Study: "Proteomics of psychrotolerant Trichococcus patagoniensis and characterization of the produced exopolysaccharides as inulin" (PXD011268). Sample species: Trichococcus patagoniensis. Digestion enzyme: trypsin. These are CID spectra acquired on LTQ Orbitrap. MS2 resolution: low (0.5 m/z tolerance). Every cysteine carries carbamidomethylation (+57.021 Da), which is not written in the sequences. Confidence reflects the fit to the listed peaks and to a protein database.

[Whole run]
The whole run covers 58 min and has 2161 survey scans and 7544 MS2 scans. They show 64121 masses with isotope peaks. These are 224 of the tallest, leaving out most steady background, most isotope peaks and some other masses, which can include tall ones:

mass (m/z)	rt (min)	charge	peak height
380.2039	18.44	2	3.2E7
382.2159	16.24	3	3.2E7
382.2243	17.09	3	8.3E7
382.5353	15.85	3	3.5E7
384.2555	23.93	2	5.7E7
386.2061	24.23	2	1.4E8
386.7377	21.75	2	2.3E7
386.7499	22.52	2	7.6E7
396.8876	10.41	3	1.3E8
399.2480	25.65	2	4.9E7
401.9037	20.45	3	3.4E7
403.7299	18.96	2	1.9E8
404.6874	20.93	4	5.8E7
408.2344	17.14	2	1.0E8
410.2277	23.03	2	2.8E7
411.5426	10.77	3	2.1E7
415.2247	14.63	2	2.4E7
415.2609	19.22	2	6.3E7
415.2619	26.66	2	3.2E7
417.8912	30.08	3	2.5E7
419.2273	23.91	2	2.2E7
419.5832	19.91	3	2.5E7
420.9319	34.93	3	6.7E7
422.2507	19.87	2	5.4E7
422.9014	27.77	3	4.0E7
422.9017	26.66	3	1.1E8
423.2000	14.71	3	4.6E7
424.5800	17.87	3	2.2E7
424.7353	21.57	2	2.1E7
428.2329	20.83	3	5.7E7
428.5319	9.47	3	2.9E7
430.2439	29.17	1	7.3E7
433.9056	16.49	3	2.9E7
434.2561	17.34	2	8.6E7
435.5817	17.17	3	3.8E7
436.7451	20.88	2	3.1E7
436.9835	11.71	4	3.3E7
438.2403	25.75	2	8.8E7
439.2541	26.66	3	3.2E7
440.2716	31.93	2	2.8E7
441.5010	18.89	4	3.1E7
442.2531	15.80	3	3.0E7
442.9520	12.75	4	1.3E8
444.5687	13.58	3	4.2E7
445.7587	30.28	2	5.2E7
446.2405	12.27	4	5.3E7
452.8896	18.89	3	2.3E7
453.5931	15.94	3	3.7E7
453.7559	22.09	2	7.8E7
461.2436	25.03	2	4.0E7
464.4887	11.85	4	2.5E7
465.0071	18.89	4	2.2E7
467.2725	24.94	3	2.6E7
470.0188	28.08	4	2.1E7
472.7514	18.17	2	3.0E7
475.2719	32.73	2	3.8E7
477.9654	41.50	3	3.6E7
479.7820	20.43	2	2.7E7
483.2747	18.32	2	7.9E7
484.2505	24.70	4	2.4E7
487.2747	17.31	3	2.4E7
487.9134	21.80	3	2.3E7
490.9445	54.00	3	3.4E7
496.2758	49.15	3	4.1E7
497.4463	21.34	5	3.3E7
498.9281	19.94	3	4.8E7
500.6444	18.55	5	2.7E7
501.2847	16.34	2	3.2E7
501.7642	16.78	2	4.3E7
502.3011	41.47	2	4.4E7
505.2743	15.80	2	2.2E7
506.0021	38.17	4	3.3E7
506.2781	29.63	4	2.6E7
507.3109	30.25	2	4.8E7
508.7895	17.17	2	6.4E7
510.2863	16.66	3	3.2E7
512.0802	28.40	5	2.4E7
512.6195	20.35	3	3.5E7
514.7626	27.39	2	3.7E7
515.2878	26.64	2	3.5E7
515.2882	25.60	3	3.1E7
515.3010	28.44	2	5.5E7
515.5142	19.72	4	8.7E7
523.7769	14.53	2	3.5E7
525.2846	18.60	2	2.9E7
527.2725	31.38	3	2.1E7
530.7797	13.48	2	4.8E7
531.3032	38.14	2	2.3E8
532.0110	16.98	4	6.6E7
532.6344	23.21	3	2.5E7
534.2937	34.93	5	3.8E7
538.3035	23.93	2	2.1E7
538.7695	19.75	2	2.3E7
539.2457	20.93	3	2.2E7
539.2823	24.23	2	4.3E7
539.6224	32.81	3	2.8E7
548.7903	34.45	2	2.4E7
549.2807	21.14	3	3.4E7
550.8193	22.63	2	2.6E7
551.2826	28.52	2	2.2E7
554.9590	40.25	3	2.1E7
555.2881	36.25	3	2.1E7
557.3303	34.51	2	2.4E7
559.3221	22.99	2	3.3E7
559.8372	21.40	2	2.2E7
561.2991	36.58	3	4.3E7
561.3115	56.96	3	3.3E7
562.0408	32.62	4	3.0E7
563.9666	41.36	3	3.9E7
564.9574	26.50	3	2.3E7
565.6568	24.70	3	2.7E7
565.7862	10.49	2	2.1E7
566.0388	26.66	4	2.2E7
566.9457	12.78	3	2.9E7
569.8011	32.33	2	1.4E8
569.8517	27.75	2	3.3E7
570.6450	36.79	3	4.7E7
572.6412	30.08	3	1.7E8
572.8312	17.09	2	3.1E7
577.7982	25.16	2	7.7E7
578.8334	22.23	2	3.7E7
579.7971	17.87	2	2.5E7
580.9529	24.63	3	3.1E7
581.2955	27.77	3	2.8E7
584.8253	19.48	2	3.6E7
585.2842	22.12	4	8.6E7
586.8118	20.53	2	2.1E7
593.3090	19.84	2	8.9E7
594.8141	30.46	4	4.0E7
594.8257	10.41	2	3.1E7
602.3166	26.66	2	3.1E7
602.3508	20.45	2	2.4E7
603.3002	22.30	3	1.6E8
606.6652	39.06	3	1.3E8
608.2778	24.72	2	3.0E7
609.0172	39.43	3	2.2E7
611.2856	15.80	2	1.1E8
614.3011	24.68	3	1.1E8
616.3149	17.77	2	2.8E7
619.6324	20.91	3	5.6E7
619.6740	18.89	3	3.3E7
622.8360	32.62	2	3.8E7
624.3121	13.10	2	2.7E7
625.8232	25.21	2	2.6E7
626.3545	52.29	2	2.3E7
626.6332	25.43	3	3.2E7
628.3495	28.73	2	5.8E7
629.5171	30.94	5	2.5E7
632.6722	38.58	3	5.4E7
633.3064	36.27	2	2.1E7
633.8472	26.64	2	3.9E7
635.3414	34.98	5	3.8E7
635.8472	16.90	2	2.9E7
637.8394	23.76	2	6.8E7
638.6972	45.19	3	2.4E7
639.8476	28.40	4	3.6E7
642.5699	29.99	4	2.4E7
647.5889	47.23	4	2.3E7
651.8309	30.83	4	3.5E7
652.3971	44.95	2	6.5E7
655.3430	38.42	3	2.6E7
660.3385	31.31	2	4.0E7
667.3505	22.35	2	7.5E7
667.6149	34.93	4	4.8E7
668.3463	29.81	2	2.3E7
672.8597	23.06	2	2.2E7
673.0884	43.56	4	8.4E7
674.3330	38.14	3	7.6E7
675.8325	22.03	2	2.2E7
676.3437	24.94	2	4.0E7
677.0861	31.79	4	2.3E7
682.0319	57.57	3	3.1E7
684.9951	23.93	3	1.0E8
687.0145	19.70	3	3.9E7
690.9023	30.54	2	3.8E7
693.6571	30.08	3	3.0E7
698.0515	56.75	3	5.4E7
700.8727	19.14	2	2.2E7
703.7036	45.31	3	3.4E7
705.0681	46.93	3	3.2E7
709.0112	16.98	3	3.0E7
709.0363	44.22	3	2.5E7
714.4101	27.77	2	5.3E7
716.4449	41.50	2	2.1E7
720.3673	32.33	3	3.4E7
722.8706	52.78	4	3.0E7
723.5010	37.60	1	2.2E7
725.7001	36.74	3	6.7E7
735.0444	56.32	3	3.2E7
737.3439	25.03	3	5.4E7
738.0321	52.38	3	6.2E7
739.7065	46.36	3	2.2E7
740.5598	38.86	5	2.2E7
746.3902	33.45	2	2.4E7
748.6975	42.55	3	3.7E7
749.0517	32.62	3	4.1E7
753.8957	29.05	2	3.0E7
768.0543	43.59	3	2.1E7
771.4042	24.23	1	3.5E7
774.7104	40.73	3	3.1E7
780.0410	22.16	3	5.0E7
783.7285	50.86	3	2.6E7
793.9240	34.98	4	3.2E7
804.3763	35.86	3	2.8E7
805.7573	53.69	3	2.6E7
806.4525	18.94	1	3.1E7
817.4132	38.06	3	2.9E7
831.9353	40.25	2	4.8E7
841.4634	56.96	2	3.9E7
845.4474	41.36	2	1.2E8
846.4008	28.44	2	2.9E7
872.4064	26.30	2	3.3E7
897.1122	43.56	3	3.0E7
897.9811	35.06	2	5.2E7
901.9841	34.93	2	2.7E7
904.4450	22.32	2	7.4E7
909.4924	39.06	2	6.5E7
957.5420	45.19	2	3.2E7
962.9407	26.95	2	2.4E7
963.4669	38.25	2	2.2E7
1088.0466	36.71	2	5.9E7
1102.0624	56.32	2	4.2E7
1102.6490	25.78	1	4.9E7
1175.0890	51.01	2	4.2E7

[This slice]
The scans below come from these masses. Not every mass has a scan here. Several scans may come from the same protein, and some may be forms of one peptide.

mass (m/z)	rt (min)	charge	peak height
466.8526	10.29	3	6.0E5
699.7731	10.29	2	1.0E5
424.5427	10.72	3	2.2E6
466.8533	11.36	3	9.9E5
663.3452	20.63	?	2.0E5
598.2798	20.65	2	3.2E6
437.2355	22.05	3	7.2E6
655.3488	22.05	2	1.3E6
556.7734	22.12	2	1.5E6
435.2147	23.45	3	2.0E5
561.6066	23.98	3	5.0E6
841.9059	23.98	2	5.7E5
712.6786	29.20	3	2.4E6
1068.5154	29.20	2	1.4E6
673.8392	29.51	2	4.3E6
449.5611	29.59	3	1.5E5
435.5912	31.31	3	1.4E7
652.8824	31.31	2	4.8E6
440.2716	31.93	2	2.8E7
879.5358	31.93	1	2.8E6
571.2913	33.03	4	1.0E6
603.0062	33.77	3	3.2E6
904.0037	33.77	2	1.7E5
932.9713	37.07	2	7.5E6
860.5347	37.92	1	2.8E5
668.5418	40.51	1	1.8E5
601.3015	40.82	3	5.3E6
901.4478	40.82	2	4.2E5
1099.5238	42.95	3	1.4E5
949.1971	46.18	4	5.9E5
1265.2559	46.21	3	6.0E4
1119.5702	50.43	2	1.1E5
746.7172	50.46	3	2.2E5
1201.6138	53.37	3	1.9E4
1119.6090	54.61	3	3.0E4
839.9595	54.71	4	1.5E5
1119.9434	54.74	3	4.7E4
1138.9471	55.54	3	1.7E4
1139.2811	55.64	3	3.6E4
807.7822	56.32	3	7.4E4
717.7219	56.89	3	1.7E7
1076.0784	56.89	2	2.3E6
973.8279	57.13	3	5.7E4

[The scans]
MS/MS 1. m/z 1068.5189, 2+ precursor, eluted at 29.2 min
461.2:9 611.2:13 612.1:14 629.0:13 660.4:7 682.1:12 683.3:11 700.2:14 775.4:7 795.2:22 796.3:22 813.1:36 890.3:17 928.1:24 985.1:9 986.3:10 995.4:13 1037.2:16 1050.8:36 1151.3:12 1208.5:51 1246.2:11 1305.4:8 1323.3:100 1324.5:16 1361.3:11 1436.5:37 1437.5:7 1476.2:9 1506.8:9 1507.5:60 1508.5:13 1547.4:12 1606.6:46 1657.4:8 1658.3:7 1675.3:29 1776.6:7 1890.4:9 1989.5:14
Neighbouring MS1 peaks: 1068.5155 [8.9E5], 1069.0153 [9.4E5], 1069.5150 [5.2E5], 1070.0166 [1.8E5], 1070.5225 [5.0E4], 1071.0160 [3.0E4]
Matched peaks:
| m/z | ion |
|---|---|
| 461.2 | y(4) |
| 660.4 | y(6) +AQ |
| 775.4 | y(7) +D |
| 890.3 | y(8) +D |
| 1037.2 | y(9) +F |
| 1151.3 | y(10) +N |
| 1208.5 | y(11) +G |
| 1323.3 | y(12) +D |
| 1436.5 | y(13) +I |
| 1507.5 | y(14) +A |
| 1606.6 | y(15) +V |
| 629.0 | b(7) |
| 700.2 | b(8) +A |
| 813.1 | b(9) +I |
| 928.1 | b(10) +D |
| 985.1 | b(11) +G |
| 1246.2 | b(13) +NF |
| 1361.3 | b(14) +D |
| 1476.2 | b(15) +D |
| 1547.4 | b(16) +A |
| 1675.3 | b(17) +Q |
| 1776.6 | b(18) +T |
| 1890.4 | b(19) +N |
| 1989.5 | b(20) +V |
| 1305.4 | y(12)-H2O |
| 995.4 | y(19)-H2O^2+ |
| 611.2 | b(7)-H2O |
| 612.1 | b(7)-NH3 |
| 682.1 | b(8)-H2O |
| 795.2 | b(9)-H2O |
| 796.3 | b(9)-NH3 |
| 1657.4 | b(17)-H2O |
| 1324.5 | y(12) iso1 |
| 1437.5 | y(13) iso1 |
| 1508.5 | y(14) iso1 |
| 1658.3 | b(17)-H2O iso1 |
Assignment: GANTSVVAIDGNFDDAQTNVK (99%)
Protein: Threonine synthase (C8U37_11926, A0A2T5IDU3)

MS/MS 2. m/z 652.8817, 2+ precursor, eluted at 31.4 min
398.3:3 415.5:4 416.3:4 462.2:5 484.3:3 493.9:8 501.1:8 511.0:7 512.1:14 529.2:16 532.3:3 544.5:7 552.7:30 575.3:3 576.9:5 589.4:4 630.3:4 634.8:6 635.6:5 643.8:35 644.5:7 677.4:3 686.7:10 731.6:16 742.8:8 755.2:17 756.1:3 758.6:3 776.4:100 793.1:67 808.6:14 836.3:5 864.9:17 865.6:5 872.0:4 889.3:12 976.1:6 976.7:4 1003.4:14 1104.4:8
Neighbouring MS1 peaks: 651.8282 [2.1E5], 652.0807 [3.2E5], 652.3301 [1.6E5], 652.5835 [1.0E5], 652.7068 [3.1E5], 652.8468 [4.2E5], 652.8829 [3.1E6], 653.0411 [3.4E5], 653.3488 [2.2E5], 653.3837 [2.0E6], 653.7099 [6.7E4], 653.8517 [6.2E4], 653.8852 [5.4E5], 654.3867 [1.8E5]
Matched peaks:
| m/z | ion |
|---|---|
| 532.3 | y(5) |
| 776.4 | y(7) +PF |
| 889.3 | y(8) +I |
| 1003.4 | y(9) +N |
| 1104.4 | y(10) +T |
| 552.7 | y(10)^2+ |
| 529.2 | b(5) |
| 511.0 | b(5)-H2O |
| 512.1 | b(5)-NH3 |
| 755.2 | b(7)-H2O |
| 501.1 | a(5) |
| 643.8 | prec-H2O^2+ |
Assignment: SLTNIPFVTGKK (90%)
Protein: Phosphoserine aminotransferase (serC, A0A2T5IN74)

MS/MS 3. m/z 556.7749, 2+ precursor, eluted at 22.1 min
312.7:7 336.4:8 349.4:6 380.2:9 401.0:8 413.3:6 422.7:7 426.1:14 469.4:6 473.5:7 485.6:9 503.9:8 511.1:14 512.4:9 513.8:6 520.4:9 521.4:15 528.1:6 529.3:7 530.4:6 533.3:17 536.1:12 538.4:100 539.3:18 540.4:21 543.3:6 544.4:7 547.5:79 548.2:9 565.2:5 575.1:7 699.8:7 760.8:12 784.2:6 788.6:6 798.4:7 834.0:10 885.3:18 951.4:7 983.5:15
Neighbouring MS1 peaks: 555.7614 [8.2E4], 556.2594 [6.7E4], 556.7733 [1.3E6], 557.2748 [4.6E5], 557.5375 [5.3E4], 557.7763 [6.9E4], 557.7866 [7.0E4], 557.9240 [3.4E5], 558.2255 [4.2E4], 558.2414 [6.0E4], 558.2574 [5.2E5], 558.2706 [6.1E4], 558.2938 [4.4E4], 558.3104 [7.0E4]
Matched peaks:
| m/z | ion |
|---|---|
| 538.4 | y(4) |
| 798.4 | y(6) +EM |
| 885.3 | y(7) +S |
| 575.1 | b(5) |
| 426.1 | b(4)-H2O |
| 547.5 | prec-H2O^2+ |
| 539.3 | y(4) iso1 |
Assignment: VQSEMLSYR (85%)
Protein: Phosphoserine aminotransferase (serC, A0A2T5IN74)

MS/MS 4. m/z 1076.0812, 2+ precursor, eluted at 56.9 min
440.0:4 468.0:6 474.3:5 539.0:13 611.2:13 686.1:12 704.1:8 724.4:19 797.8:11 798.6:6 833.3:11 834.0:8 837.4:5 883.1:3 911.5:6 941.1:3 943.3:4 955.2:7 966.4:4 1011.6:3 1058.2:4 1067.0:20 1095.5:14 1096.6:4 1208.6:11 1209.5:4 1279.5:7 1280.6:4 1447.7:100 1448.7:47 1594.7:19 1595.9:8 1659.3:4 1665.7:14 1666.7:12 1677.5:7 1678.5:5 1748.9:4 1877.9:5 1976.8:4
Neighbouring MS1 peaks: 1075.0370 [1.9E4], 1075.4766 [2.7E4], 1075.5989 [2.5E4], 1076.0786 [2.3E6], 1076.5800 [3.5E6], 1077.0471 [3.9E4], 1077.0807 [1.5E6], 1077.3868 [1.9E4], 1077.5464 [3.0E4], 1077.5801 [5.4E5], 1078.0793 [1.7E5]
Matched peaks:
| m/z | ion |
|---|---|
| 474.3 | y(4) |
| 611.2 | y(5) +H |
| 724.4 | y(6) +L |
| 837.4 | y(7) +L |
| 966.4 | y(8) +E |
| 1095.5 | y(9) +E |
| 1208.6 | y(10) +I |
| 1279.5 | y(11) +A |
| 1447.7 | y(13) +PA |
| 1594.7 | y(14) +F |
| 797.8 | y(14)^2+ |
| 1665.7 | y(15) +A |
| 833.3 | y(15)^2+ |
| 883.1 | y(16)^2+ +V |
| 911.5 | y(17)^2+ +G |
| 955.2 | y(18)^2+ +S |
| 1011.6 | y(19)^2+ +L |
| 704.1 | b(7) |
| 943.3 | b(10) +PAA |
| 1748.9 | b(17) |
| 1877.9 | b(18) +E |
| 1976.8 | b(19) +V |
| 468.0 | b(5)-H2O |
| 539.0 | b(6)-H2O |
| 686.1 | b(7)-H2O |
| 1067.0 | prec-H2O^2+ |
| 1096.6 | y(9) iso1 |
| 1209.5 | y(10) iso1 |
| 1280.6 | y(11) iso1 |
| 1448.7 | y(13) iso1 |
| 1595.9 | y(14) iso1 |
| 1666.7 | y(15) iso1 |
Assignment: ELSGVAFPAAIEELLHAEVR (99%)
Protein: Threonine synthase (C8U37_11926, A0A2T5IDU3)

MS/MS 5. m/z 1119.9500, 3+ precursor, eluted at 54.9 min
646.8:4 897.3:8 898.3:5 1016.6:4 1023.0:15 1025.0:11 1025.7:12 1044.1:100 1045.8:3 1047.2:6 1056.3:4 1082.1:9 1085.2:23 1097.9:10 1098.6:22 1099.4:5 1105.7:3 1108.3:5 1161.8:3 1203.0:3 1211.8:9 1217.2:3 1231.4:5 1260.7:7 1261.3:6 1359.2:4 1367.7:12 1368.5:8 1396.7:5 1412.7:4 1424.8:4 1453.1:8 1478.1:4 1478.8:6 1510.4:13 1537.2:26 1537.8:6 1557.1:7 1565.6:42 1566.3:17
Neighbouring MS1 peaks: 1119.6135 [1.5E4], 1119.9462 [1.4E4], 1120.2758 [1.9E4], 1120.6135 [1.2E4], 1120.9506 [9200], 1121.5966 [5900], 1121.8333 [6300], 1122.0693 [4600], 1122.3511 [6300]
Matched peaks:
| m/z | ion |
|---|---|
| 897.3 | y(7) |
| 1105.7 | y(18)^2+ |
| 1211.8 | y(20)^2+ +IV |
| 1261.3 | y(21)^2+ +V |
| 1424.8 | y(24)^2+ +LTI |
| 1537.2 | y(27)^2+ +PAG |
| 1025.7 | y(27)^3+ |
| 1565.6 | y(28)^2+ +G |
| 1082.1 | y(29)^3+ +I |
| 1231.4 | b(23)^2+ |
| 1396.7 | b(26)^2+ +PSM[Oxidation] |
| 1359.2 | y(23)-H2O^2+ |
| 1044.1 | b(20)-H2O^2+ or y(28)^3+ |
| 1453.1 | y(25)^2+ or b(27)^2+ |
| 898.3 | y(7) iso1 |
Assignment: NIGPAGLTIVIVKEDLIQTEN[Deamidated]KLPSM[Oxidation]LDYR (35%); or NIGPAGLTIVIVKEDLIQ[Deamidated]TENKLPSM[Oxidation]LDYR (25%); or NIGPAGLTIVIVKEDLIQTENKLPSM[Oxidation]LDYR isolated at M+1 (25%)
Protein: Phosphoserine aminotransferase (serC, A0A2T5IN74)

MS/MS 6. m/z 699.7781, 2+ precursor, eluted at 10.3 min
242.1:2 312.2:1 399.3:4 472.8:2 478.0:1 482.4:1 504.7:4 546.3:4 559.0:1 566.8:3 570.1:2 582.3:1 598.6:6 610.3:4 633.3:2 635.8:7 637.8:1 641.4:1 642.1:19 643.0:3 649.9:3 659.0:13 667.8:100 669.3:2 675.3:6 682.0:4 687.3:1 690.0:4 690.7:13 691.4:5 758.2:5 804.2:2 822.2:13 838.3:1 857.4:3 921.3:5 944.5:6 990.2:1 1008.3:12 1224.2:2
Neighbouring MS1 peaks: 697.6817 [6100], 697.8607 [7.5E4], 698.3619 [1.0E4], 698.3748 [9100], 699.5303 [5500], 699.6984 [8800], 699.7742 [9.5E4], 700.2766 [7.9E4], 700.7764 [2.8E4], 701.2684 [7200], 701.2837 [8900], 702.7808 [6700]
Matched peaks:
| m/z | ion |
|---|---|
| 399.3 | y(3) +SHR |
| 546.3 | y(4) +M[Oxidation] |
| 675.3 | y(5) +E |
| 822.2 | y(6) +M[Oxidation] |
| 921.3 | y(7) +V |
| 1008.3 | y(8) +S |
| 504.7 | y(8)^2+ |
| 598.6 | y(10)^2+ +GM |
| 642.1 | y(11)^2+ +S |
| 1224.2 | b(11) |
| 633.3 | y(11)-H2O^2+ |
| 690.7 | prec-H2O^2+ |
Assignment: DSGMSVM[Oxidation]EM[Oxidation]SHR (99%)
Protein: Phosphoserine aminotransferase (serC, A0A2T5IN74)

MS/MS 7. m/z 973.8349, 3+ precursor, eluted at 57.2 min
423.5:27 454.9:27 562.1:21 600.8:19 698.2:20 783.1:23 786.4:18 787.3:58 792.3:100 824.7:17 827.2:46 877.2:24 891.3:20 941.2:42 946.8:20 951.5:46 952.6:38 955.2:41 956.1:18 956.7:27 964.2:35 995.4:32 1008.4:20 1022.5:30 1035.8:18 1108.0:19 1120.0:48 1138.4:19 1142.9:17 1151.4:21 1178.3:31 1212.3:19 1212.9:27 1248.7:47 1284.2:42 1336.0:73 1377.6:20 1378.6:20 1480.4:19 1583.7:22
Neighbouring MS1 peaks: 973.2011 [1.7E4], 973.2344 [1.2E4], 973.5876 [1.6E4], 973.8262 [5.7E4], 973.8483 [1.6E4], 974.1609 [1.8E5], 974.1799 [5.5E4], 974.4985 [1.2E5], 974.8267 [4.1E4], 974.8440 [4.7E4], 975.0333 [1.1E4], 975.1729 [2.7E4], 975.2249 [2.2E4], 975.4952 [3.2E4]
Matched peaks:
| m/z | ion |
|---|---|
| 1583.7 | y(15) |
| 792.3 | y(15)^2+ |
| 891.3 | y(17)^2+ +VV |
| 941.2 | y(18)^2+ +V |
| 1120.0 | y(21)^2+ +PM[Oxidation]N |
| 1212.9 | y(23)^2+ +GE |
| 1248.7 | y(24)^2+ +A |
| 1284.2 | y(25)^2+ +A |
| 1138.4 | b(12) |
| 955.2 | b(20)^2+ |
| 1022.5 | b(11)-NH3 |
| 787.3 | b(17)-H2O^2+ |
| 946.8 | b(20)-H2O^2+ |
| 1378.6 | b(28)-H2O^2+ or b(28)-NH3^2+ |
Assignment: [Gln->pyro-Glu]-QGAIAAGEPM[Oxidation]NVVVPTGNFGNILAAYFAK (90%)
Protein: Threonine synthase (C8U37_11926, A0A2T5IDU3)

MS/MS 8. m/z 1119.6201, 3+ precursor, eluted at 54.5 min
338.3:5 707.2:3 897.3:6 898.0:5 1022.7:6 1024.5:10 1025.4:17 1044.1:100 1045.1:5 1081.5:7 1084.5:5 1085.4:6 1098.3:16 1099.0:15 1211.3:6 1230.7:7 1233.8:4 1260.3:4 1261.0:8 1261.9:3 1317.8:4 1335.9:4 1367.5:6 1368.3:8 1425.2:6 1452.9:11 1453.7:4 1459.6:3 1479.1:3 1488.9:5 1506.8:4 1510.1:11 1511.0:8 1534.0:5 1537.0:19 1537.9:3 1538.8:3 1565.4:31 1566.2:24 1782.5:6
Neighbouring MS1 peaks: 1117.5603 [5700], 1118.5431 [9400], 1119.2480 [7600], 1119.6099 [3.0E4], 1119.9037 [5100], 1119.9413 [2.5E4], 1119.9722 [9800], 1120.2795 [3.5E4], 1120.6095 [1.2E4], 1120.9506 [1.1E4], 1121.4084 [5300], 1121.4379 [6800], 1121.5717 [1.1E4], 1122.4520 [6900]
Matched peaks:
| m/z | ion |
|---|---|
| 338.3 | y(2) +YR |
| 897.3 | y(7) |
| 1211.3 | y(20)^2+ |
| 1261.0 | y(21)^2+ +V |
| 1537.0 | y(27)^2+ |
| 1025.4 | y(27)^3+ |
| 1565.4 | y(28)^2+ +G |
| 1230.7 | b(23)^2+ |
| 1510.1 | b(28)^2+ |
| 1044.1 | y(28)^3+ or b(20)-H2O^2+ |
| 1452.9 | y(25)^2+ or b(27)^2+ |
Assignment: NIGPAGLTIVIVKEDLIQTENKLPSM[Oxidation]LDYR (90%)
Protein: Phosphoserine aminotransferase (serC, A0A2T5IN74)

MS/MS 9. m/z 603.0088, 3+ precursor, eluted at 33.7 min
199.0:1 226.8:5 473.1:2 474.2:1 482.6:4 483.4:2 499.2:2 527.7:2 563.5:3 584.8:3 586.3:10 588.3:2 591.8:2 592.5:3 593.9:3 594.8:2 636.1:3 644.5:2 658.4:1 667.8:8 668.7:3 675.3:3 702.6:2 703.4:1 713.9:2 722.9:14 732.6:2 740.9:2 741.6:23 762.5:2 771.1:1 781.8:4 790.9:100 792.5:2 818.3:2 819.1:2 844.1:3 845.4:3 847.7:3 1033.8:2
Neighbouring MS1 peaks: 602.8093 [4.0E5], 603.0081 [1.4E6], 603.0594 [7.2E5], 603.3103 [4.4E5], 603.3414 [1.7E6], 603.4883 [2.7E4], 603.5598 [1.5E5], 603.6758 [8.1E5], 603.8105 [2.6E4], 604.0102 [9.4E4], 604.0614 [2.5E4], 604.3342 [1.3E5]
Matched peaks:
| m/z | ion |
|---|---|
| 675.3 | y(6) |
| 586.3 | y(11)^2+ |
| 667.8 | y(12)^2+ +Y |
| 741.6 | y(13)^2+ +F |
| 790.9 | y(14)^2+ +V |
| 527.7 | y(14)^3+ |
| 847.7 | y(15)^2+ +I |
| 226.8 | b(2) +II |
| 636.1 | b(5) +VFY |
| 781.8 | y(14)-H2O^2+ |
Assignment: IIVFYPKN[Deamidated]GVSAIQEK (95%)
Protein: Threonine synthase (C8U37_11926, A0A2T5IDU3)

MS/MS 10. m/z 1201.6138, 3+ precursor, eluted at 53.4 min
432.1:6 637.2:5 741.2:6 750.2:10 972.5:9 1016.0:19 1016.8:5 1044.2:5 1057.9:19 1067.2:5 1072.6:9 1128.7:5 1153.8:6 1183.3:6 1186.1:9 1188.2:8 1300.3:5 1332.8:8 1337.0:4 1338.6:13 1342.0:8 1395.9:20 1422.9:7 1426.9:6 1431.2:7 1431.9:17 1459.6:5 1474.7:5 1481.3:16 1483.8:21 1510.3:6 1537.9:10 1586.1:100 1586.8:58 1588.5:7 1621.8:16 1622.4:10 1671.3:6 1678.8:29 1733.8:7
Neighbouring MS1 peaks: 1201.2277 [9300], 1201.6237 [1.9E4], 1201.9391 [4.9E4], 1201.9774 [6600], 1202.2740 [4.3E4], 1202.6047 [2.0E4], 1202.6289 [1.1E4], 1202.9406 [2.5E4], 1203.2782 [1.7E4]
Matched peaks:
| m/z | ion |
|---|---|
| 637.2 | y(6) |
| 750.2 | y(7) +I |
| 1395.9 | y(13) |
| 972.5 | y(17)^2+ |
| 1016.0 | y(18)^2+ +S |
| 1072.6 | y(19)^2+ +L |
| 1186.1 | y(21)^2+ +NI |
| 1338.6 | y(24)^2+ +MSS |
| 1431.9 | y(26)^2+ +AD |
| 1481.3 | y(27)^2+ +V |
| 1537.9 | y(28)^2+ +I |
| 1586.1 | y(29)^2+ +P |
| 1057.9 | y(29)^3+ |
| 1621.8 | y(30)^2+ +A |
| 1678.8 | y(31)^2+ +N |
| 741.2 | b(7) |
| 1459.6 | b(14) |
| 1342.0 | b(24)^2+ |
| 1483.8 | b(27)^2+ +GLI |
| 1422.9 | y(26)-H2O^2+ |
| 1128.7 | b(11)-NH3 |
| 1474.7 | b(27)-H2O^2+ |
Assignment: FVNAPIVADMSSNILSNRYDVNDFGLIYAGAQK (99%)
Protein: Phosphoserine aminotransferase (serC, A0A2T5IN74)

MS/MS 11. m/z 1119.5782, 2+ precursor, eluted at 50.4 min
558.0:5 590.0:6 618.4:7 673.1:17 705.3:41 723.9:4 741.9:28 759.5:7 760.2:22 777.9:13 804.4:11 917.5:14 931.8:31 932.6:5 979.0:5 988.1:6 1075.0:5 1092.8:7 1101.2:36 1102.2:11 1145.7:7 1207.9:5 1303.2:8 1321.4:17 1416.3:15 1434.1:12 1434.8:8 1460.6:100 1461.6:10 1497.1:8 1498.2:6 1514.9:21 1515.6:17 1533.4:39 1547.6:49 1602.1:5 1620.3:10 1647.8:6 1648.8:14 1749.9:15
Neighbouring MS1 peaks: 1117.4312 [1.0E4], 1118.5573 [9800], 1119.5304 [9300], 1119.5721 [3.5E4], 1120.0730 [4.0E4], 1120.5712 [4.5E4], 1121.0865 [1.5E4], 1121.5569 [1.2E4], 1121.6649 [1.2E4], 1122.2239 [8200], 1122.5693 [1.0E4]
Matched peaks:
| m/z | ion |
|---|---|
| 618.4 | y(5) |
| 705.3 | y(6) +S |
| 804.4 | y(7) +V |
| 917.5 | y(8) +L |
| 1145.7 | y(10) +DI |
| 1460.6 | y(13) +PSM |
| 1547.6 | y(14) +S |
| 1648.8 | y(15) +T |
| 1749.9 | y(16) +T |
| 931.8 | y(17)^2+ +L |
| 1321.4 | b(12) |
| 1434.8 | b(13) +L |
| 760.2 | b(7)-H2O |
| 1515.6 | b(14)-H2O |
| 1461.6 | y(13) iso1 |
Assignment: DFILTTSPSMDILVSSNLER (99%)
Protein: Threonine synthase (C8U37_11926, A0A2T5IDU3)

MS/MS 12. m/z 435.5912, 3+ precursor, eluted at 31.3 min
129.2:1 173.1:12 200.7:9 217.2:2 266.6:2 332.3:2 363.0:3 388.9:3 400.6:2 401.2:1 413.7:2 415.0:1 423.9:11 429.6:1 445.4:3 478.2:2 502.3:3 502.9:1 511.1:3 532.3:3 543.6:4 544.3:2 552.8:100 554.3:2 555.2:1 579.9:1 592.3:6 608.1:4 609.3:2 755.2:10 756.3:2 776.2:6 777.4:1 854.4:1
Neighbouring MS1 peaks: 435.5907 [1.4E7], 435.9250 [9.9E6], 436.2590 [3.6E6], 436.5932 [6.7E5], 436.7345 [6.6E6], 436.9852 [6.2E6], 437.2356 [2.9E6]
Same neutral mass as scan 2, in a different charge state and at about the same time. Recurring here: scan 2's y(5), y(7) and y(10)^2+.
Matched peaks:
| m/z | ion |
|---|---|
| 532.3 | y(5) |
| 776.2 | y(7) +PF |
| 388.9 | y(7)^2+ |
| 445.4 | y(8)^2+ +I |
| 502.3 | y(9)^2+ +N |
| 552.8 | y(10)^2+ +T |
| 200.7 | b(2) +SL |
| 543.6 | y(10)-H2O^2+ |
| 511.1 | b(5)-H2O |
| 608.1 | b(6)-H2O |
| 755.2 | b(7)-H2O |
| 173.1 | a(2) |
| 609.3 | b(6)-H2O iso1 |
| 777.4 | y(7) iso1 |
Assignment: SLTNIPFVTGKK (99%)
Protein: Phosphoserine aminotransferase (serC, A0A2T5IN74)

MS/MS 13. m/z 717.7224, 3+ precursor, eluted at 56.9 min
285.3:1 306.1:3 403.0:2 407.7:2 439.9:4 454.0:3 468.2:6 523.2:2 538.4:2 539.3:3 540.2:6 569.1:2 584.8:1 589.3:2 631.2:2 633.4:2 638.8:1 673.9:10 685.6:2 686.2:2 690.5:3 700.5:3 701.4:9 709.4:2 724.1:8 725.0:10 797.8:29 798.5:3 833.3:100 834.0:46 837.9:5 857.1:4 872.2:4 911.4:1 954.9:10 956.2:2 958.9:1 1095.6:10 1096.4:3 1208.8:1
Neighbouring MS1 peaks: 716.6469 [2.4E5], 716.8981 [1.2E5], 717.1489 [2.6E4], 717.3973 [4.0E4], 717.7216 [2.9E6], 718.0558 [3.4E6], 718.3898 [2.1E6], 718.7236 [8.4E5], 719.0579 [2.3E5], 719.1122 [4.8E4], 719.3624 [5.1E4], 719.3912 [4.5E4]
The same neutral mass as scan 4, at another charge and at about the same time. Recurring here: that scan's y(9), y(14)^2+, y(15)^2+ and y(18)^2+.
Matched peaks:
| m/z | ion |
|---|---|
| 403.0 | y(3) +EVR |
| 306.1 | y(5)^2+ +HA |
| 1095.6 | y(9) |
| 797.8 | y(14)^2+ |
| 833.3 | y(15)^2+ +A |
| 954.9 | y(18)^2+ +SGV |
| 872.2 | b(9) |
| 468.2 | b(5)-H2O |
| 686.2 | b(7)-H2O |
| 724.1 | y(6) or y(13)^2+ |
| 1096.4 | y(9) iso1 |
Assignment: ELSGVAFPAAIEELLHAEVR (99%)
Protein: Threonine synthase (C8U37_11926, A0A2T5IDU3)

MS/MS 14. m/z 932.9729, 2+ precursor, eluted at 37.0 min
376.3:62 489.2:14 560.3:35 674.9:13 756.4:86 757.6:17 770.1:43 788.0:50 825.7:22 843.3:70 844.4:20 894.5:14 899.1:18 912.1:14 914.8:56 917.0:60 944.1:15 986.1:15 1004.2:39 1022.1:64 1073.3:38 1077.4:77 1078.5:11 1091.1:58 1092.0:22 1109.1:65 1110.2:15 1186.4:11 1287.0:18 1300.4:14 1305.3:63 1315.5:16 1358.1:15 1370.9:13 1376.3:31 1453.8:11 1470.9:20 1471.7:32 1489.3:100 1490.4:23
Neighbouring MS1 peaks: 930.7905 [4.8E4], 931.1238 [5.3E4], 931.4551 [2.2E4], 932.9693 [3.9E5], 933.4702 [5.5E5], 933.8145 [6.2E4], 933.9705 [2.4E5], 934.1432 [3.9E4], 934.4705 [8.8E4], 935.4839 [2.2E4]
Matched peaks:
| m/z | ion |
|---|---|
| 489.2 | y(4) |
| 756.4 | y(7) +PVA |
| 843.3 | y(8) +S |
| 1077.4 | y(10) +FS |
| 825.7 | y(15)^2+ |
| 674.9 | b(6) |
| 788.0 | b(7) +L |
| 1022.1 | b(9) +FS |
| 1109.1 | b(10) +S |
| 1376.3 | b(13) +PVA |
| 1489.3 | b(14) +I |
| 912.1 | y(9)-H2O |
| 770.1 | b(7)-H2O |
| 917.0 | b(8)-H2O |
| 1004.2 | b(9)-H2O |
| 1091.1 | b(10)-H2O |
| 1305.3 | y(12) or b(12) |
| 844.4 | y(8) iso1 |
| 1078.5 | y(10) iso1 |
| 1092.0 | b(10)-H2O iso1 |
| 1110.2 | b(10) iso1 |
| 1490.4 | b(14) iso1 |
Assignment: TIEESDLFSSPVAINSR (99%)
Protein: Phosphoserine aminotransferase (serC, A0A2T5IN74)

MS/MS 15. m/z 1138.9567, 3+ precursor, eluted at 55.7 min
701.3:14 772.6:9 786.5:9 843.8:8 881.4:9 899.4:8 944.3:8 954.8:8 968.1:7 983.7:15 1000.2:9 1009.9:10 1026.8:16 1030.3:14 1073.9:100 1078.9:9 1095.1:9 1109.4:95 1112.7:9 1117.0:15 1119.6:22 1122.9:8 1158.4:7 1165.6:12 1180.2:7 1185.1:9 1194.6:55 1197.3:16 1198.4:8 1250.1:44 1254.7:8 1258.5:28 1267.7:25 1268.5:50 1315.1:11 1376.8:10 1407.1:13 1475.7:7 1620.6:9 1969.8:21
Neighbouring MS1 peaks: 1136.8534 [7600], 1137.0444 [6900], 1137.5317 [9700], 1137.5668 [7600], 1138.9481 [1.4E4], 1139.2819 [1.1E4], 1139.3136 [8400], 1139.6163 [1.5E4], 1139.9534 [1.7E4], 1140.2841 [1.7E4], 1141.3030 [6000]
Matched peaks:
| m/z | ion |
|---|---|
| 968.1 | y(18)^2+ |
| 1073.9 | y(20)^2+ +PD |
| 1109.4 | y(21)^2+ +A |
| 1194.6 | y(23)^2+ +GI |
| 1258.5 | y(24)^2+ +Q |
| 1315.1 | y(25)^2+ +L |
| 1407.1 | y(27)^2+ +AI |
| 899.4 | b(9) |
| 1197.3 | b(12) +QGI |
| 1268.5 | b(13) +A |
| 1969.8 | b(20) |
| 1620.6 | b(32)^2+ |
| 881.4 | b(9)-H2O |
| 1250.1 | y(24)-NH3^2+ or y(24)-H2O^2+ |
| 1198.4 | b(12) iso1 |
Assignment: TLTASQAILQGIAPDGGLYVPDHIPALDIALDR (90%)
Protein: Threonine synthase (C8U37_11926, A0A2T5IDU3)

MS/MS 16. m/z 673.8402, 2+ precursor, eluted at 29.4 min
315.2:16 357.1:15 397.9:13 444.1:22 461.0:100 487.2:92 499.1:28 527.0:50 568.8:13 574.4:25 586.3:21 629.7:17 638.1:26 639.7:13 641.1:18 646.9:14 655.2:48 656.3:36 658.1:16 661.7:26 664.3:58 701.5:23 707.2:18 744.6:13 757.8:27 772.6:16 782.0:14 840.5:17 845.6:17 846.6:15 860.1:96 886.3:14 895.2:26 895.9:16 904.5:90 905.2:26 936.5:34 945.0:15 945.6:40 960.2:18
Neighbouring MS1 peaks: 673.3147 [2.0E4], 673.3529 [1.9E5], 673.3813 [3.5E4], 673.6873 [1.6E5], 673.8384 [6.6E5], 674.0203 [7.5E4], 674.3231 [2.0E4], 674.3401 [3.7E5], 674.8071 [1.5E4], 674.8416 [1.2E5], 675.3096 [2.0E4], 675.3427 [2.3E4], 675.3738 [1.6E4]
Matched peaks:
| m/z | ion |
|---|---|
| 487.2 | y(4) |
| 586.3 | y(5) +V |
| 701.5 | y(6) +D |
| 772.6 | y(7) +A |
Assignment: AALDGFADVPNTR (90%)
Protein: Threonine synthase (C8U37_11926, A0A2T5IDU3)

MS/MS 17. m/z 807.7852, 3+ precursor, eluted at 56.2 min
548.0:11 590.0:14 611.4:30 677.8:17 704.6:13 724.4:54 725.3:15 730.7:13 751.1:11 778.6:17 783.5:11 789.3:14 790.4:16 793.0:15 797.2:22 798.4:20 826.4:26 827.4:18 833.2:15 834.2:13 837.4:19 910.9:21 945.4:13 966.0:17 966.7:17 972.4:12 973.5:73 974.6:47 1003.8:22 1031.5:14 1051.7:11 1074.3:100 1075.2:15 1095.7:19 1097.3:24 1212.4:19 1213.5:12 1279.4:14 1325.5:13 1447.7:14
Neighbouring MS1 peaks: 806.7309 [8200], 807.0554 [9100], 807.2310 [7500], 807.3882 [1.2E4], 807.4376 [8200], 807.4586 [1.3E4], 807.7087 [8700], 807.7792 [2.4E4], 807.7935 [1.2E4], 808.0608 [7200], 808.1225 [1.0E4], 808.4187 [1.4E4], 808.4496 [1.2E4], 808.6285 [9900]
Matched peaks:
| m/z | ion |
|---|---|
| 611.4 | y(5) |
| 837.4 | y(7) +LL |
| 1095.7 | y(9) +EE |
| 1279.4 | y(11) +AI |
| 1447.7 | y(13) +PA |
| 833.2 | y(15)^2+ +AF |
| 826.4 | b(8) |
| 973.5 | b(9) +F |
| 1325.5 | b(13) |
| 1074.3 | b(20)^2+ |
| 783.5 | b(15)-H2O^2+ |
| 724.4 | y(6) or y(13)^2+ |
| 974.6 | b(9) iso1 |
Assignment: LRELSGVAFPAAIEELLHAEVR isolated at M+1 (99%)
Protein: Threonine synthase (C8U37_11926, A0A2T5IDU3)

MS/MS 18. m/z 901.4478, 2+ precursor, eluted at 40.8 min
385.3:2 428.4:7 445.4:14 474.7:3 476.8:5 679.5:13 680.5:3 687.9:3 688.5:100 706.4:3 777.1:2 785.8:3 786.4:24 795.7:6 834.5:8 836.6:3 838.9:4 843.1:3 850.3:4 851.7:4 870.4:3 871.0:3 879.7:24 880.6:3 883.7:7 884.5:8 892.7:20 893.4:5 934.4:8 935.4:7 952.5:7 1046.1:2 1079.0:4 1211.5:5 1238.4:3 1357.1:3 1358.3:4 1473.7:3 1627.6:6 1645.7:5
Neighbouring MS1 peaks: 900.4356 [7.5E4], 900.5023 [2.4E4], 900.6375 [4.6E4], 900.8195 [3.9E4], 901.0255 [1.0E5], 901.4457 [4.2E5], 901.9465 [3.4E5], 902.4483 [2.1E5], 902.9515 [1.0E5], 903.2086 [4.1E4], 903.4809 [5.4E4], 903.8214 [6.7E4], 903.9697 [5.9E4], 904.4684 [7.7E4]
Matched peaks:
| m/z | ion |
|---|---|
| 445.4 | y(3) +RNR |
| 851.7 | y(7) |
| 952.5 | y(8) +T |
| 476.8 | y(8)^2+ |
| 688.5 | y(11)^2+ +FFE |
| 850.3 | b(7) |
| 428.4 | y(3)-NH3 |
| 706.4 | y(5)-NH3 |
| 834.5 | y(7)-NH3 |
| 1211.5 | y(10)-NH3 |
| 679.5 | y(11)-H2O^2+ |
| 1473.7 | y(12)-NH3 |
| 786.4 | y(13)-H2O^2+ |
| 892.7 | prec-H2O^2+ |
Assignment: VLVDFFETGAYDRNR (90%)
Protein: Threonine synthase (C8U37_11926, A0A2T5IDU3)

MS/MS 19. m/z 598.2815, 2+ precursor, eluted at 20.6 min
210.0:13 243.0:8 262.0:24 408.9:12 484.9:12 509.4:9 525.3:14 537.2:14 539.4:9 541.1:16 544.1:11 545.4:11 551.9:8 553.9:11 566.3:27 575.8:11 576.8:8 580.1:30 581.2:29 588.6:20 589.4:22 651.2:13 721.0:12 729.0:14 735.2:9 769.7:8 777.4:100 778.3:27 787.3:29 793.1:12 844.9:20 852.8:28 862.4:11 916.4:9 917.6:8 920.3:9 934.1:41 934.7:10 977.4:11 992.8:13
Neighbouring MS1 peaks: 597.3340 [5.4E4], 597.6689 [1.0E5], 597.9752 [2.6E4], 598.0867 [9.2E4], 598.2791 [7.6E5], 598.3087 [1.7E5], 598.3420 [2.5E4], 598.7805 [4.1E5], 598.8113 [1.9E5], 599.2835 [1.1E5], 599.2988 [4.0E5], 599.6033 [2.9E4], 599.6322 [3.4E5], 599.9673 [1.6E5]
Matched peaks:
| m/z | ion |
|---|---|
| 545.4 | y(5) |
| 787.3 | y(8) +GNA |
| 934.1 | y(9) +F |
| 541.1 | y(10)^2+ +M[Oxidation] |
| 262.0 | b(2) +NM[Oxidation] |
| 408.9 | b(3) +F |
| 580.1 | b(5) +GN |
| 651.2 | b(6) +A |
| 916.4 | y(9)-H2O |
| 551.9 | a(5) |
| 589.4 | prec-H2O^2+ |
Assignment: NM[Oxidation]FGNADLAAR (99%)
Protein: Threonine synthase (C8U37_11926, A0A2T5IDU3)

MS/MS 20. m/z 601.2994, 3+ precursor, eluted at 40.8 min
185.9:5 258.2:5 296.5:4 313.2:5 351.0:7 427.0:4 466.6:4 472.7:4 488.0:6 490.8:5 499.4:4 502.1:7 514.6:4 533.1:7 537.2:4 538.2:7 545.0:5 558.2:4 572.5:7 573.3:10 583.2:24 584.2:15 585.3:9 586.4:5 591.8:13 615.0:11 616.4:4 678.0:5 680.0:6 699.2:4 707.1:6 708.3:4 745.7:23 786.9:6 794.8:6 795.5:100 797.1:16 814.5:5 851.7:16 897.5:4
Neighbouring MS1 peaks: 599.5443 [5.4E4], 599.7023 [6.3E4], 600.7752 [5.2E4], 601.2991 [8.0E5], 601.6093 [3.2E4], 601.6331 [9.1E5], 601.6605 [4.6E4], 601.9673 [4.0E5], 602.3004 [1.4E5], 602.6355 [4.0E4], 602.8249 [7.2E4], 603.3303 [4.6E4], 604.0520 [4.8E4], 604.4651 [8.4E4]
Matched peaks:
| m/z | ion |
|---|---|
| 615.0 | y(10)^2+ |
| 745.7 | y(12)^2+ +DF |
| 795.5 | y(13)^2+ +V |
| 814.5 | b(14)^2+ |
| 851.7 | y(14)^2+ or y(7) |
Assignment: VLVDFFETGAYDRNR (95%)
Protein: Threonine synthase (C8U37_11926, A0A2T5IDU3)

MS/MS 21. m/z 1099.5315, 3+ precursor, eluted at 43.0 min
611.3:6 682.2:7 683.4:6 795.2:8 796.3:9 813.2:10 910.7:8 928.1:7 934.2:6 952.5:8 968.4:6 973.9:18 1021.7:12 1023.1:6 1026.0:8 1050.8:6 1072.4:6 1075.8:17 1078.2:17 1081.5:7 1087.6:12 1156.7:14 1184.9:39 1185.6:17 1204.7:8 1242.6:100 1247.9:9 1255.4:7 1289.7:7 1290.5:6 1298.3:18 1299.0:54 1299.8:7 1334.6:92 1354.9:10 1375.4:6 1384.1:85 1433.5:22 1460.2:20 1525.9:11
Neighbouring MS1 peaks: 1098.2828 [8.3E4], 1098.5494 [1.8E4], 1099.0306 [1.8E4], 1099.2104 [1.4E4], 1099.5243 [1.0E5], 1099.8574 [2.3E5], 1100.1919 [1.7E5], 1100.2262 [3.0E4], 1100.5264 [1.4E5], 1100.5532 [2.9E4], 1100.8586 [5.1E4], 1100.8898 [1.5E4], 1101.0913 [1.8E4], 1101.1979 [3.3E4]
Matched peaks:
| m/z | ion |
|---|---|
| 1026.0 | y(19)^2+ |
| 1156.7 | y(21)^2+ +NF |
| 1184.9 | y(22)^2+ +G |
| 1242.6 | y(23)^2+ +D |
| 1299.0 | y(24)^2+ +I |
| 1334.6 | y(25)^2+ +A |
| 1384.1 | y(26)^2+ +V |
| 1433.5 | y(27)^2+ +V |
| 813.2 | b(9) |
| 1289.7 | y(12)-H2O |
| 1375.4 | y(26)-H2O^2+ |
| 611.3 | b(7)-H2O |
| 796.3 | b(9)-NH3 |
| 1081.5 | b(12)-H2O |
| 1290.5 | y(12)-H2O iso1 |
Assignment: GANTSVVAIDGNFDDAQTNVKNMFGNADLAAR (90%)
Protein: Threonine synthase (C8U37_11926, A0A2T5IDU3)

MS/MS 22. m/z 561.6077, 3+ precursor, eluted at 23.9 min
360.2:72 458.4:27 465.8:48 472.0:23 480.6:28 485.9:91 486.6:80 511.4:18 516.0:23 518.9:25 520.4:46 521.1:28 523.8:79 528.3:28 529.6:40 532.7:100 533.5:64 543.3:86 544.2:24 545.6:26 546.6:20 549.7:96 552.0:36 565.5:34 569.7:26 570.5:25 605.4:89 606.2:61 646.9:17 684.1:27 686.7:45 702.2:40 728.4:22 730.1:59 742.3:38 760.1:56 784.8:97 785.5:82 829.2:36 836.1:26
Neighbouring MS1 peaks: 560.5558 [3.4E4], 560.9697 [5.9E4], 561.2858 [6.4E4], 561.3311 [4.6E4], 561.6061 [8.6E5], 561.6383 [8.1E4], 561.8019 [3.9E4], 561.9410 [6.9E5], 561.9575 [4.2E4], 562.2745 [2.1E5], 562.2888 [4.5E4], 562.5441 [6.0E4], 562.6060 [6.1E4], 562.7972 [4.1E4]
Matched peaks:
| m/z | ion |
|---|---|
| 532.7 | y(9)^2+ |
| 518.9 | y(13)^3+ |
Assignment: EIGRYEVTEAMQEK (60%)
Protein: Threonine synthase (C8U37_11926, A0A2T5IDU3), if the peptide is right

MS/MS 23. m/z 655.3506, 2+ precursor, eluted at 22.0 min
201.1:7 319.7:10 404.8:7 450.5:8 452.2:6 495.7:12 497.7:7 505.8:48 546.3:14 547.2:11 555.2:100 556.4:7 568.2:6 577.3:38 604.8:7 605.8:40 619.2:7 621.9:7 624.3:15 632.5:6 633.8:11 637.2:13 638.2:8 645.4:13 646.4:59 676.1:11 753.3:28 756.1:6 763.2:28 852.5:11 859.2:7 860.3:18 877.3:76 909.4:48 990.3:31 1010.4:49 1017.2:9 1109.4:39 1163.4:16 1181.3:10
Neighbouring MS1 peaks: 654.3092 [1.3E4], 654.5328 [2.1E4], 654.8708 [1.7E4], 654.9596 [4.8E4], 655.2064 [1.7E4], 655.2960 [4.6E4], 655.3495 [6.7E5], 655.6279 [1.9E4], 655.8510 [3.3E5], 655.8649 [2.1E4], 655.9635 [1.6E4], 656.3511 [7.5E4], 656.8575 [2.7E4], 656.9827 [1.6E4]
Matched peaks:
| m/z | ion |
|---|---|
| 619.2 | y(5) |
| 676.1 | y(6) +G |
| 763.2 | y(7) +S |
| 877.3 | y(8) +N |
| 990.3 | y(9) +I |
| 495.7 | y(9)^2+ |
| 577.3 | y(10)^2+ +Y |
| 605.8 | y(11)^2+ +G |
| 1163.4 | b(11) |
| 859.2 | y(8)-H2O |
| 860.3 | y(8)-NH3 |
| 568.2 | y(10)-H2O^2+ |
| 1017.2 | b(10)-H2O |
| 646.4 | prec-H2O^2+ |
Assignment: VGYINSGSWAKK (99%)
Protein: Phosphoserine aminotransferase (serC, A0A2T5IN74)

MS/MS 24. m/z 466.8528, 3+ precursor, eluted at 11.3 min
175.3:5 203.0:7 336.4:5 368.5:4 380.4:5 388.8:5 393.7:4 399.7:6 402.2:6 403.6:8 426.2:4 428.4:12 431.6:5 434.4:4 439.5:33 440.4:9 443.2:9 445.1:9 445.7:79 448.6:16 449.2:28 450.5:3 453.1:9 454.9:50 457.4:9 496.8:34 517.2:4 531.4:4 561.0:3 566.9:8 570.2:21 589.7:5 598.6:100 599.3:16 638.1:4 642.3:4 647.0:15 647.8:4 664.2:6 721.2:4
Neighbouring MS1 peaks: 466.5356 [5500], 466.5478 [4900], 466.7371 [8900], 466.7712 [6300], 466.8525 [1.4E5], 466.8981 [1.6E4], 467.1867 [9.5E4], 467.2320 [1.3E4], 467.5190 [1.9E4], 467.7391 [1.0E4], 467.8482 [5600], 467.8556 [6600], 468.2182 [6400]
Matched peaks:
| m/z | ion |
|---|---|
| 403.6 | y(6)^2+ |
| 453.1 | y(7)^2+ +V |
| 496.8 | y(8)^2+ +S |
| 570.2 | y(9)^2+ +M[Oxidation] |
| 598.6 | y(10)^2+ +G |
| 203.0 | b(2) +DS |
Assignment: DSGM[Oxidation]SVM[Oxidation]EMSHR (55%); or DSGM[Oxidation]SVMEM[Oxidation]SHR (45%)
Protein: Phosphoserine aminotransferase (serC, A0A2T5IN74)

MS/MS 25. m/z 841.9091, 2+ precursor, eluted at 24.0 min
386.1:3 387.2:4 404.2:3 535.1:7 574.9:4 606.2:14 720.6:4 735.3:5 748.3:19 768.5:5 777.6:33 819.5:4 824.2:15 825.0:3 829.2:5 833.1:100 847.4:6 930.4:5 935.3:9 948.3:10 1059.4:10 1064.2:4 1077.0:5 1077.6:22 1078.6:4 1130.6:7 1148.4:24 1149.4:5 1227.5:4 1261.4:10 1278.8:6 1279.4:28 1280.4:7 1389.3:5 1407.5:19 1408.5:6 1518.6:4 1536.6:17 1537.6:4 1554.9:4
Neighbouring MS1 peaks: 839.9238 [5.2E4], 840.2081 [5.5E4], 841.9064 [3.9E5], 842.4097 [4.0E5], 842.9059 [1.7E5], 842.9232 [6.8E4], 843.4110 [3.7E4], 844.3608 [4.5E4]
Matched peaks:
| m/z | ion |
|---|---|
| 404.2 | y(3) +QEK |
| 535.1 | y(4) +M |
| 606.2 | y(5) +A |
| 735.3 | y(6) +E |
| 935.3 | y(8) +VT |
| 1227.5 | y(10) +YE |
| 777.6 | y(13)^2+ +IGR |
| 748.3 | b(6) |
| 847.4 | b(7) +V |
| 948.3 | b(8) +T |
| 1077.6 | b(9) +E |
| 1148.4 | b(10) +A |
| 574.9 | b(10)^2+ |
| 1279.4 | b(11) +M |
| 1407.5 | b(12) +Q |
| 386.1 | y(3)-H2O |
| 387.2 | y(3)-NH3 |
| 829.2 | b(7)-H2O |
| 930.4 | b(8)-H2O |
| 1059.4 | b(9)-H2O |
| 1130.6 | b(10)-H2O |
| 1261.4 | b(11)-H2O |
| 1518.6 | b(13)-H2O |
| 1536.6 | b(13) or y(13)-NH3 |
| 833.1 | prec-H2O^2+ |
| 1078.6 | b(9) iso1 |
| 1149.4 | b(10) iso1 |
| 1280.4 | b(11) iso1 |
| 1408.5 | b(12) iso1 |
Assignment: EIGRYEVTEAMQEK (99%)
Protein: Threonine synthase (C8U37_11926, A0A2T5IDU3)

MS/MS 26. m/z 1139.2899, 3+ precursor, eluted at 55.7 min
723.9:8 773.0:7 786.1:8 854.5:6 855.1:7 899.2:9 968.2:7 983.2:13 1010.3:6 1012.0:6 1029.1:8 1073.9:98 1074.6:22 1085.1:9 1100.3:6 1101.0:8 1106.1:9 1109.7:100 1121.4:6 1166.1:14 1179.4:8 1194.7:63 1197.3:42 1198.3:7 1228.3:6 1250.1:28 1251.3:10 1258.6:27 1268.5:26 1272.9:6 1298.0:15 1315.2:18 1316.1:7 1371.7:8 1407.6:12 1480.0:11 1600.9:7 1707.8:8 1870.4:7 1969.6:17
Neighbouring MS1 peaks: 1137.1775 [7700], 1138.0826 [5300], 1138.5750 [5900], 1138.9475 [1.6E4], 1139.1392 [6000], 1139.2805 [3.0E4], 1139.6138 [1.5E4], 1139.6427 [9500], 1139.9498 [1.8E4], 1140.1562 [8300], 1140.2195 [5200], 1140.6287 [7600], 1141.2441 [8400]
Matched peaks:
| m/z | ion |
|---|---|
| 983.2 | y(9) |
| 773.0 | y(14)^2+ |
| 968.2 | y(18)^2+ |
| 1073.9 | y(20)^2+ +PD |
| 1109.7 | y(21)^2+ +A |
| 1166.1 | y(22)^2+ +I |
| 1194.7 | y(23)^2+ +G |
| 1258.6 | y(24)^2+ +Q |
| 1315.2 | y(25)^2+ +L |
| 1371.7 | y(26)^2+ +I |
| 1407.6 | y(27)^2+ +A |
| 1600.9 | y(31)^2+ |
| 786.1 | b(8) |
| 899.2 | b(9) +L |
| 1197.3 | b(12) +QGI |
| 1268.5 | b(13) +A |
| 1969.6 | b(20) |
| 1100.3 | y(21)-H2O^2+ |
| 1179.4 | b(12)-H2O |
| 1250.1 | y(24)-NH3^2+ or y(24)-H2O^2+ |
| 1198.3 | b(12) iso1 |
Assignment: TLTASQAILQGIAPDGGLYVPDHIPALDIALDR isolated at M+1 (90%)
Protein: Threonine synthase (C8U37_11926, A0A2T5IDU3)

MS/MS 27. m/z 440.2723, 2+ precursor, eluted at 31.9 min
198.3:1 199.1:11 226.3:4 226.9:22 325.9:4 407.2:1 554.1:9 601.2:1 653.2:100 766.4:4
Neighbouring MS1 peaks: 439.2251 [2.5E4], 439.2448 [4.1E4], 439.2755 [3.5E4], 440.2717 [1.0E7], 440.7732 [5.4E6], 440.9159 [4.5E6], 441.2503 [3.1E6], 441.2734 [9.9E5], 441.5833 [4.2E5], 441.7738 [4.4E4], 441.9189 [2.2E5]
Matched peaks:
| m/z | ion |
|---|---|
| 407.2 | y(3) +YPK |
| 554.1 | y(4) +F |
| 653.2 | y(5) +V |
| 766.4 | y(6) +I |
| 226.9 | b(2) +II |
| 325.9 | b(3) +V |
| 199.1 | a(2) |
Assignment: IIVFYPK (99%)
Protein: Threonine synthase (C8U37_11926, A0A2T5IDU3)

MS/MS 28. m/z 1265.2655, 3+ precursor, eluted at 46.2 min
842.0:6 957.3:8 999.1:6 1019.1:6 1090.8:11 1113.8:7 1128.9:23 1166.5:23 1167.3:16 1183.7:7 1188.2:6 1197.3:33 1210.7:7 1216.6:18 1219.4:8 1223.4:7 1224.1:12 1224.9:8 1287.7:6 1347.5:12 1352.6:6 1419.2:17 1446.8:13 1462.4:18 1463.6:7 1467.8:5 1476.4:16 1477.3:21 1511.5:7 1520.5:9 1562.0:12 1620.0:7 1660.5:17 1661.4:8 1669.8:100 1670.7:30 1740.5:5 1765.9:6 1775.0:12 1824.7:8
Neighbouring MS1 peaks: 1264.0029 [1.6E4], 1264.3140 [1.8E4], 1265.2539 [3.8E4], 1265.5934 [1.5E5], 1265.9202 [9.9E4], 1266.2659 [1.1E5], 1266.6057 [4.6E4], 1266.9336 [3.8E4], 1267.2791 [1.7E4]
Matched peaks:
| m/z | ion |
|---|---|
| 957.3 | y(9) |
| 1219.4 | y(11) +FD |
| 1347.5 | y(12) +K |
| 1462.4 | y(13) +D |
| 999.1 | y(18)^2+ |
| 1197.3 | y(21)^2+ +HCV |
| 1446.8 | y(25)^2+ |
| 1562.0 | y(27)^2+ +TE |
| 1167.3 | y(30)^3+ +DDF |
| 1166.5 | b(19)^2+ |
| 1224.1 | b(20)^2+ +D |
| 1419.2 | b(23)^2+ +KFD |
| 1476.4 | b(24)^2+ +D |
| 1620.0 | b(27)^2+ +SSI |
| 1669.8 | b(28)^2+ +V |
| 1775.0 | b(30)^2+ +PL |
| 1824.7 | b(31)^2+ +V |
| 1216.6 | b(31)^3+ |
| 1352.6 | b(22)-H2O^2+ |
| 1660.5 | b(28)-H2O^2+ |
| 1128.9 | y(20)^2+ or y(29)^3+ |
| 1520.5 | b(12)-H2O or b(25)^2+ |
Assignment: FFDDFTEEELKHCVNAAYDDKFDDSSIVPLVK (99%)
Protein: Threonine synthase (C8U37_11926, A0A2T5IDU3)

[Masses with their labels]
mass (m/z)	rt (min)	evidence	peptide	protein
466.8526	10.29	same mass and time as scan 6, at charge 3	DSGMSVM[Oxidation]EM[Oxidation]SHR	serC
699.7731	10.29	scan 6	DSGMSVM[Oxidation]EM[Oxidation]SHR	serC
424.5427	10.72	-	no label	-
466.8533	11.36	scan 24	DSGM[Oxidation]SVM[Oxidation]EMSHR (site uncertain)	serC
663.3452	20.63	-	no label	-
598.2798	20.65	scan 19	NM[Oxidation]FGNADLAAR	Threonine synthase (A0A2T5IDU3)
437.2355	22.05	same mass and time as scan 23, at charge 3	VGYINSGSWAKK	serC
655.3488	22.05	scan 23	VGYINSGSWAKK	serC
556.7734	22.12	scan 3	VQSEMLSYR	serC
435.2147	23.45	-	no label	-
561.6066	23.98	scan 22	EIGRYEVTEAMQEK (uncertain)	Threonine synthase (A0A2T5IDU3), if the peptide is right
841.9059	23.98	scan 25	EIGRYEVTEAMQEK	Threonine synthase (A0A2T5IDU3)
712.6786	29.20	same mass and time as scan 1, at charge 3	GANTSVVAIDGNFDDAQTNVK	Threonine synthase (A0A2T5IDU3)
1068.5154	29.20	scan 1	GANTSVVAIDGNFDDAQTNVK	Threonine synthase (A0A2T5IDU3)
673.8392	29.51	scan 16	AALDGFADVPNTR	Threonine synthase (A0A2T5IDU3)
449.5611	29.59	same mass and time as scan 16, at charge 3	AALDGFADVPNTR	Threonine synthase (A0A2T5IDU3)
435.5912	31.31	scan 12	SLTNIPFVTGKK	serC
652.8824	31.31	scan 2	SLTNIPFVTGKK	serC
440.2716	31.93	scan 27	IIVFYPK	Threonine synthase (A0A2T5IDU3)
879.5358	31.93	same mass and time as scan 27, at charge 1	IIVFYPK	Threonine synthase (A0A2T5IDU3)
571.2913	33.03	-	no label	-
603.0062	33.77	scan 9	IIVFYPKN[Deamidated]GVSAIQEK	Threonine synthase (A0A2T5IDU3)
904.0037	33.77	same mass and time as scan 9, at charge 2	IIVFYPKN[Deamidated]GVSAIQEK	Threonine synthase (A0A2T5IDU3)
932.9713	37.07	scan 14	TIEESDLFSSPVAINSR	serC
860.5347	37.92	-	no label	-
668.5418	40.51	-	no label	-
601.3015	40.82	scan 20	VLVDFFETGAYDRNR	Threonine synthase (A0A2T5IDU3)
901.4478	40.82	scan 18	VLVDFFETGAYDRNR	Threonine synthase (A0A2T5IDU3)
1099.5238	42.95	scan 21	GANTSVVAIDGNFDDAQTNVKNMFGNADLAAR	Threonine synthase (A0A2T5IDU3)
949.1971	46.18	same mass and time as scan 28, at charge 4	FFDDFTEEELKHCVNAAYDDKFDDSSIVPLVK	Threonine synthase (A0A2T5IDU3)
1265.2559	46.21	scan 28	FFDDFTEEELKHCVNAAYDDKFDDSSIVPLVK	Threonine synthase (A0A2T5IDU3)
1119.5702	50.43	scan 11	DFILTTSPSMDILVSSNLER	Threonine synthase (A0A2T5IDU3)
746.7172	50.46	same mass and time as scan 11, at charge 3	DFILTTSPSMDILVSSNLER	Threonine synthase (A0A2T5IDU3)
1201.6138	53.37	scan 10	FVNAPIVADMSSNILSNRYDVNDFGLIYAGAQK	serC
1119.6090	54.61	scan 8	NIGPAGLTIVIVKEDLIQTENKLPSM[Oxidation]LDYR	serC
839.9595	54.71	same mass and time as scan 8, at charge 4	NIGPAGLTIVIVKEDLIQTENKLPSM[Oxidation]LDYR	serC
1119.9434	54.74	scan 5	NIGPAGLTIVIVKEDLIQTEN[Deamidated]KLPSM[Oxidation]LDYR (modification uncertain)	serC
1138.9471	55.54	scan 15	TLTASQAILQGIAPDGGLYVPDHIPALDIALDR	Threonine synthase (A0A2T5IDU3)
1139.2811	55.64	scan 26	TLTASQAILQGIAPDGGLYVPDHIPALDIALDR isolated at M+1	Threonine synthase (A0A2T5IDU3)
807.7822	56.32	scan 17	LRELSGVAFPAAIEELLHAEVR isolated at M+1	Threonine synthase (A0A2T5IDU3)
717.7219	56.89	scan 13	ELSGVAFPAAIEELLHAEVR	Threonine synthase (A0A2T5IDU3)
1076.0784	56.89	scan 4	ELSGVAFPAAIEELLHAEVR	Threonine synthase (A0A2T5IDU3)
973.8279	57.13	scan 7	[Gln->pyro-Glu]-QGAIAAGEPM[Oxidation]NVVVPTGNFGNILAAYFAK	Threonine synthase (A0A2T5IDU3)

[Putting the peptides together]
- Scans 1, 4, 7, 9, 11, 13, 15, 16, 17, 18, 19, 20, 21, 25, 26, 27 and 28: 14 peptides of Threonine synthase (C8U37_11926, A0A2T5IDU3). These scans cover residues 13-45, 62-93, 148-176, 183-214, 250-278, 296-330, 352-365 and 453-474 of its 495 residues. Scan 22 may belong here too.
- Scans 2, 3, 5, 6, 8, 10, 12, 14, 23 and 24: 7 peptides of Phosphoserine aminotransferase (serC, A0A2T5IN74). These scans cover residues 22-42, 93-104, 163-225 and 275-303 of its 361 residues.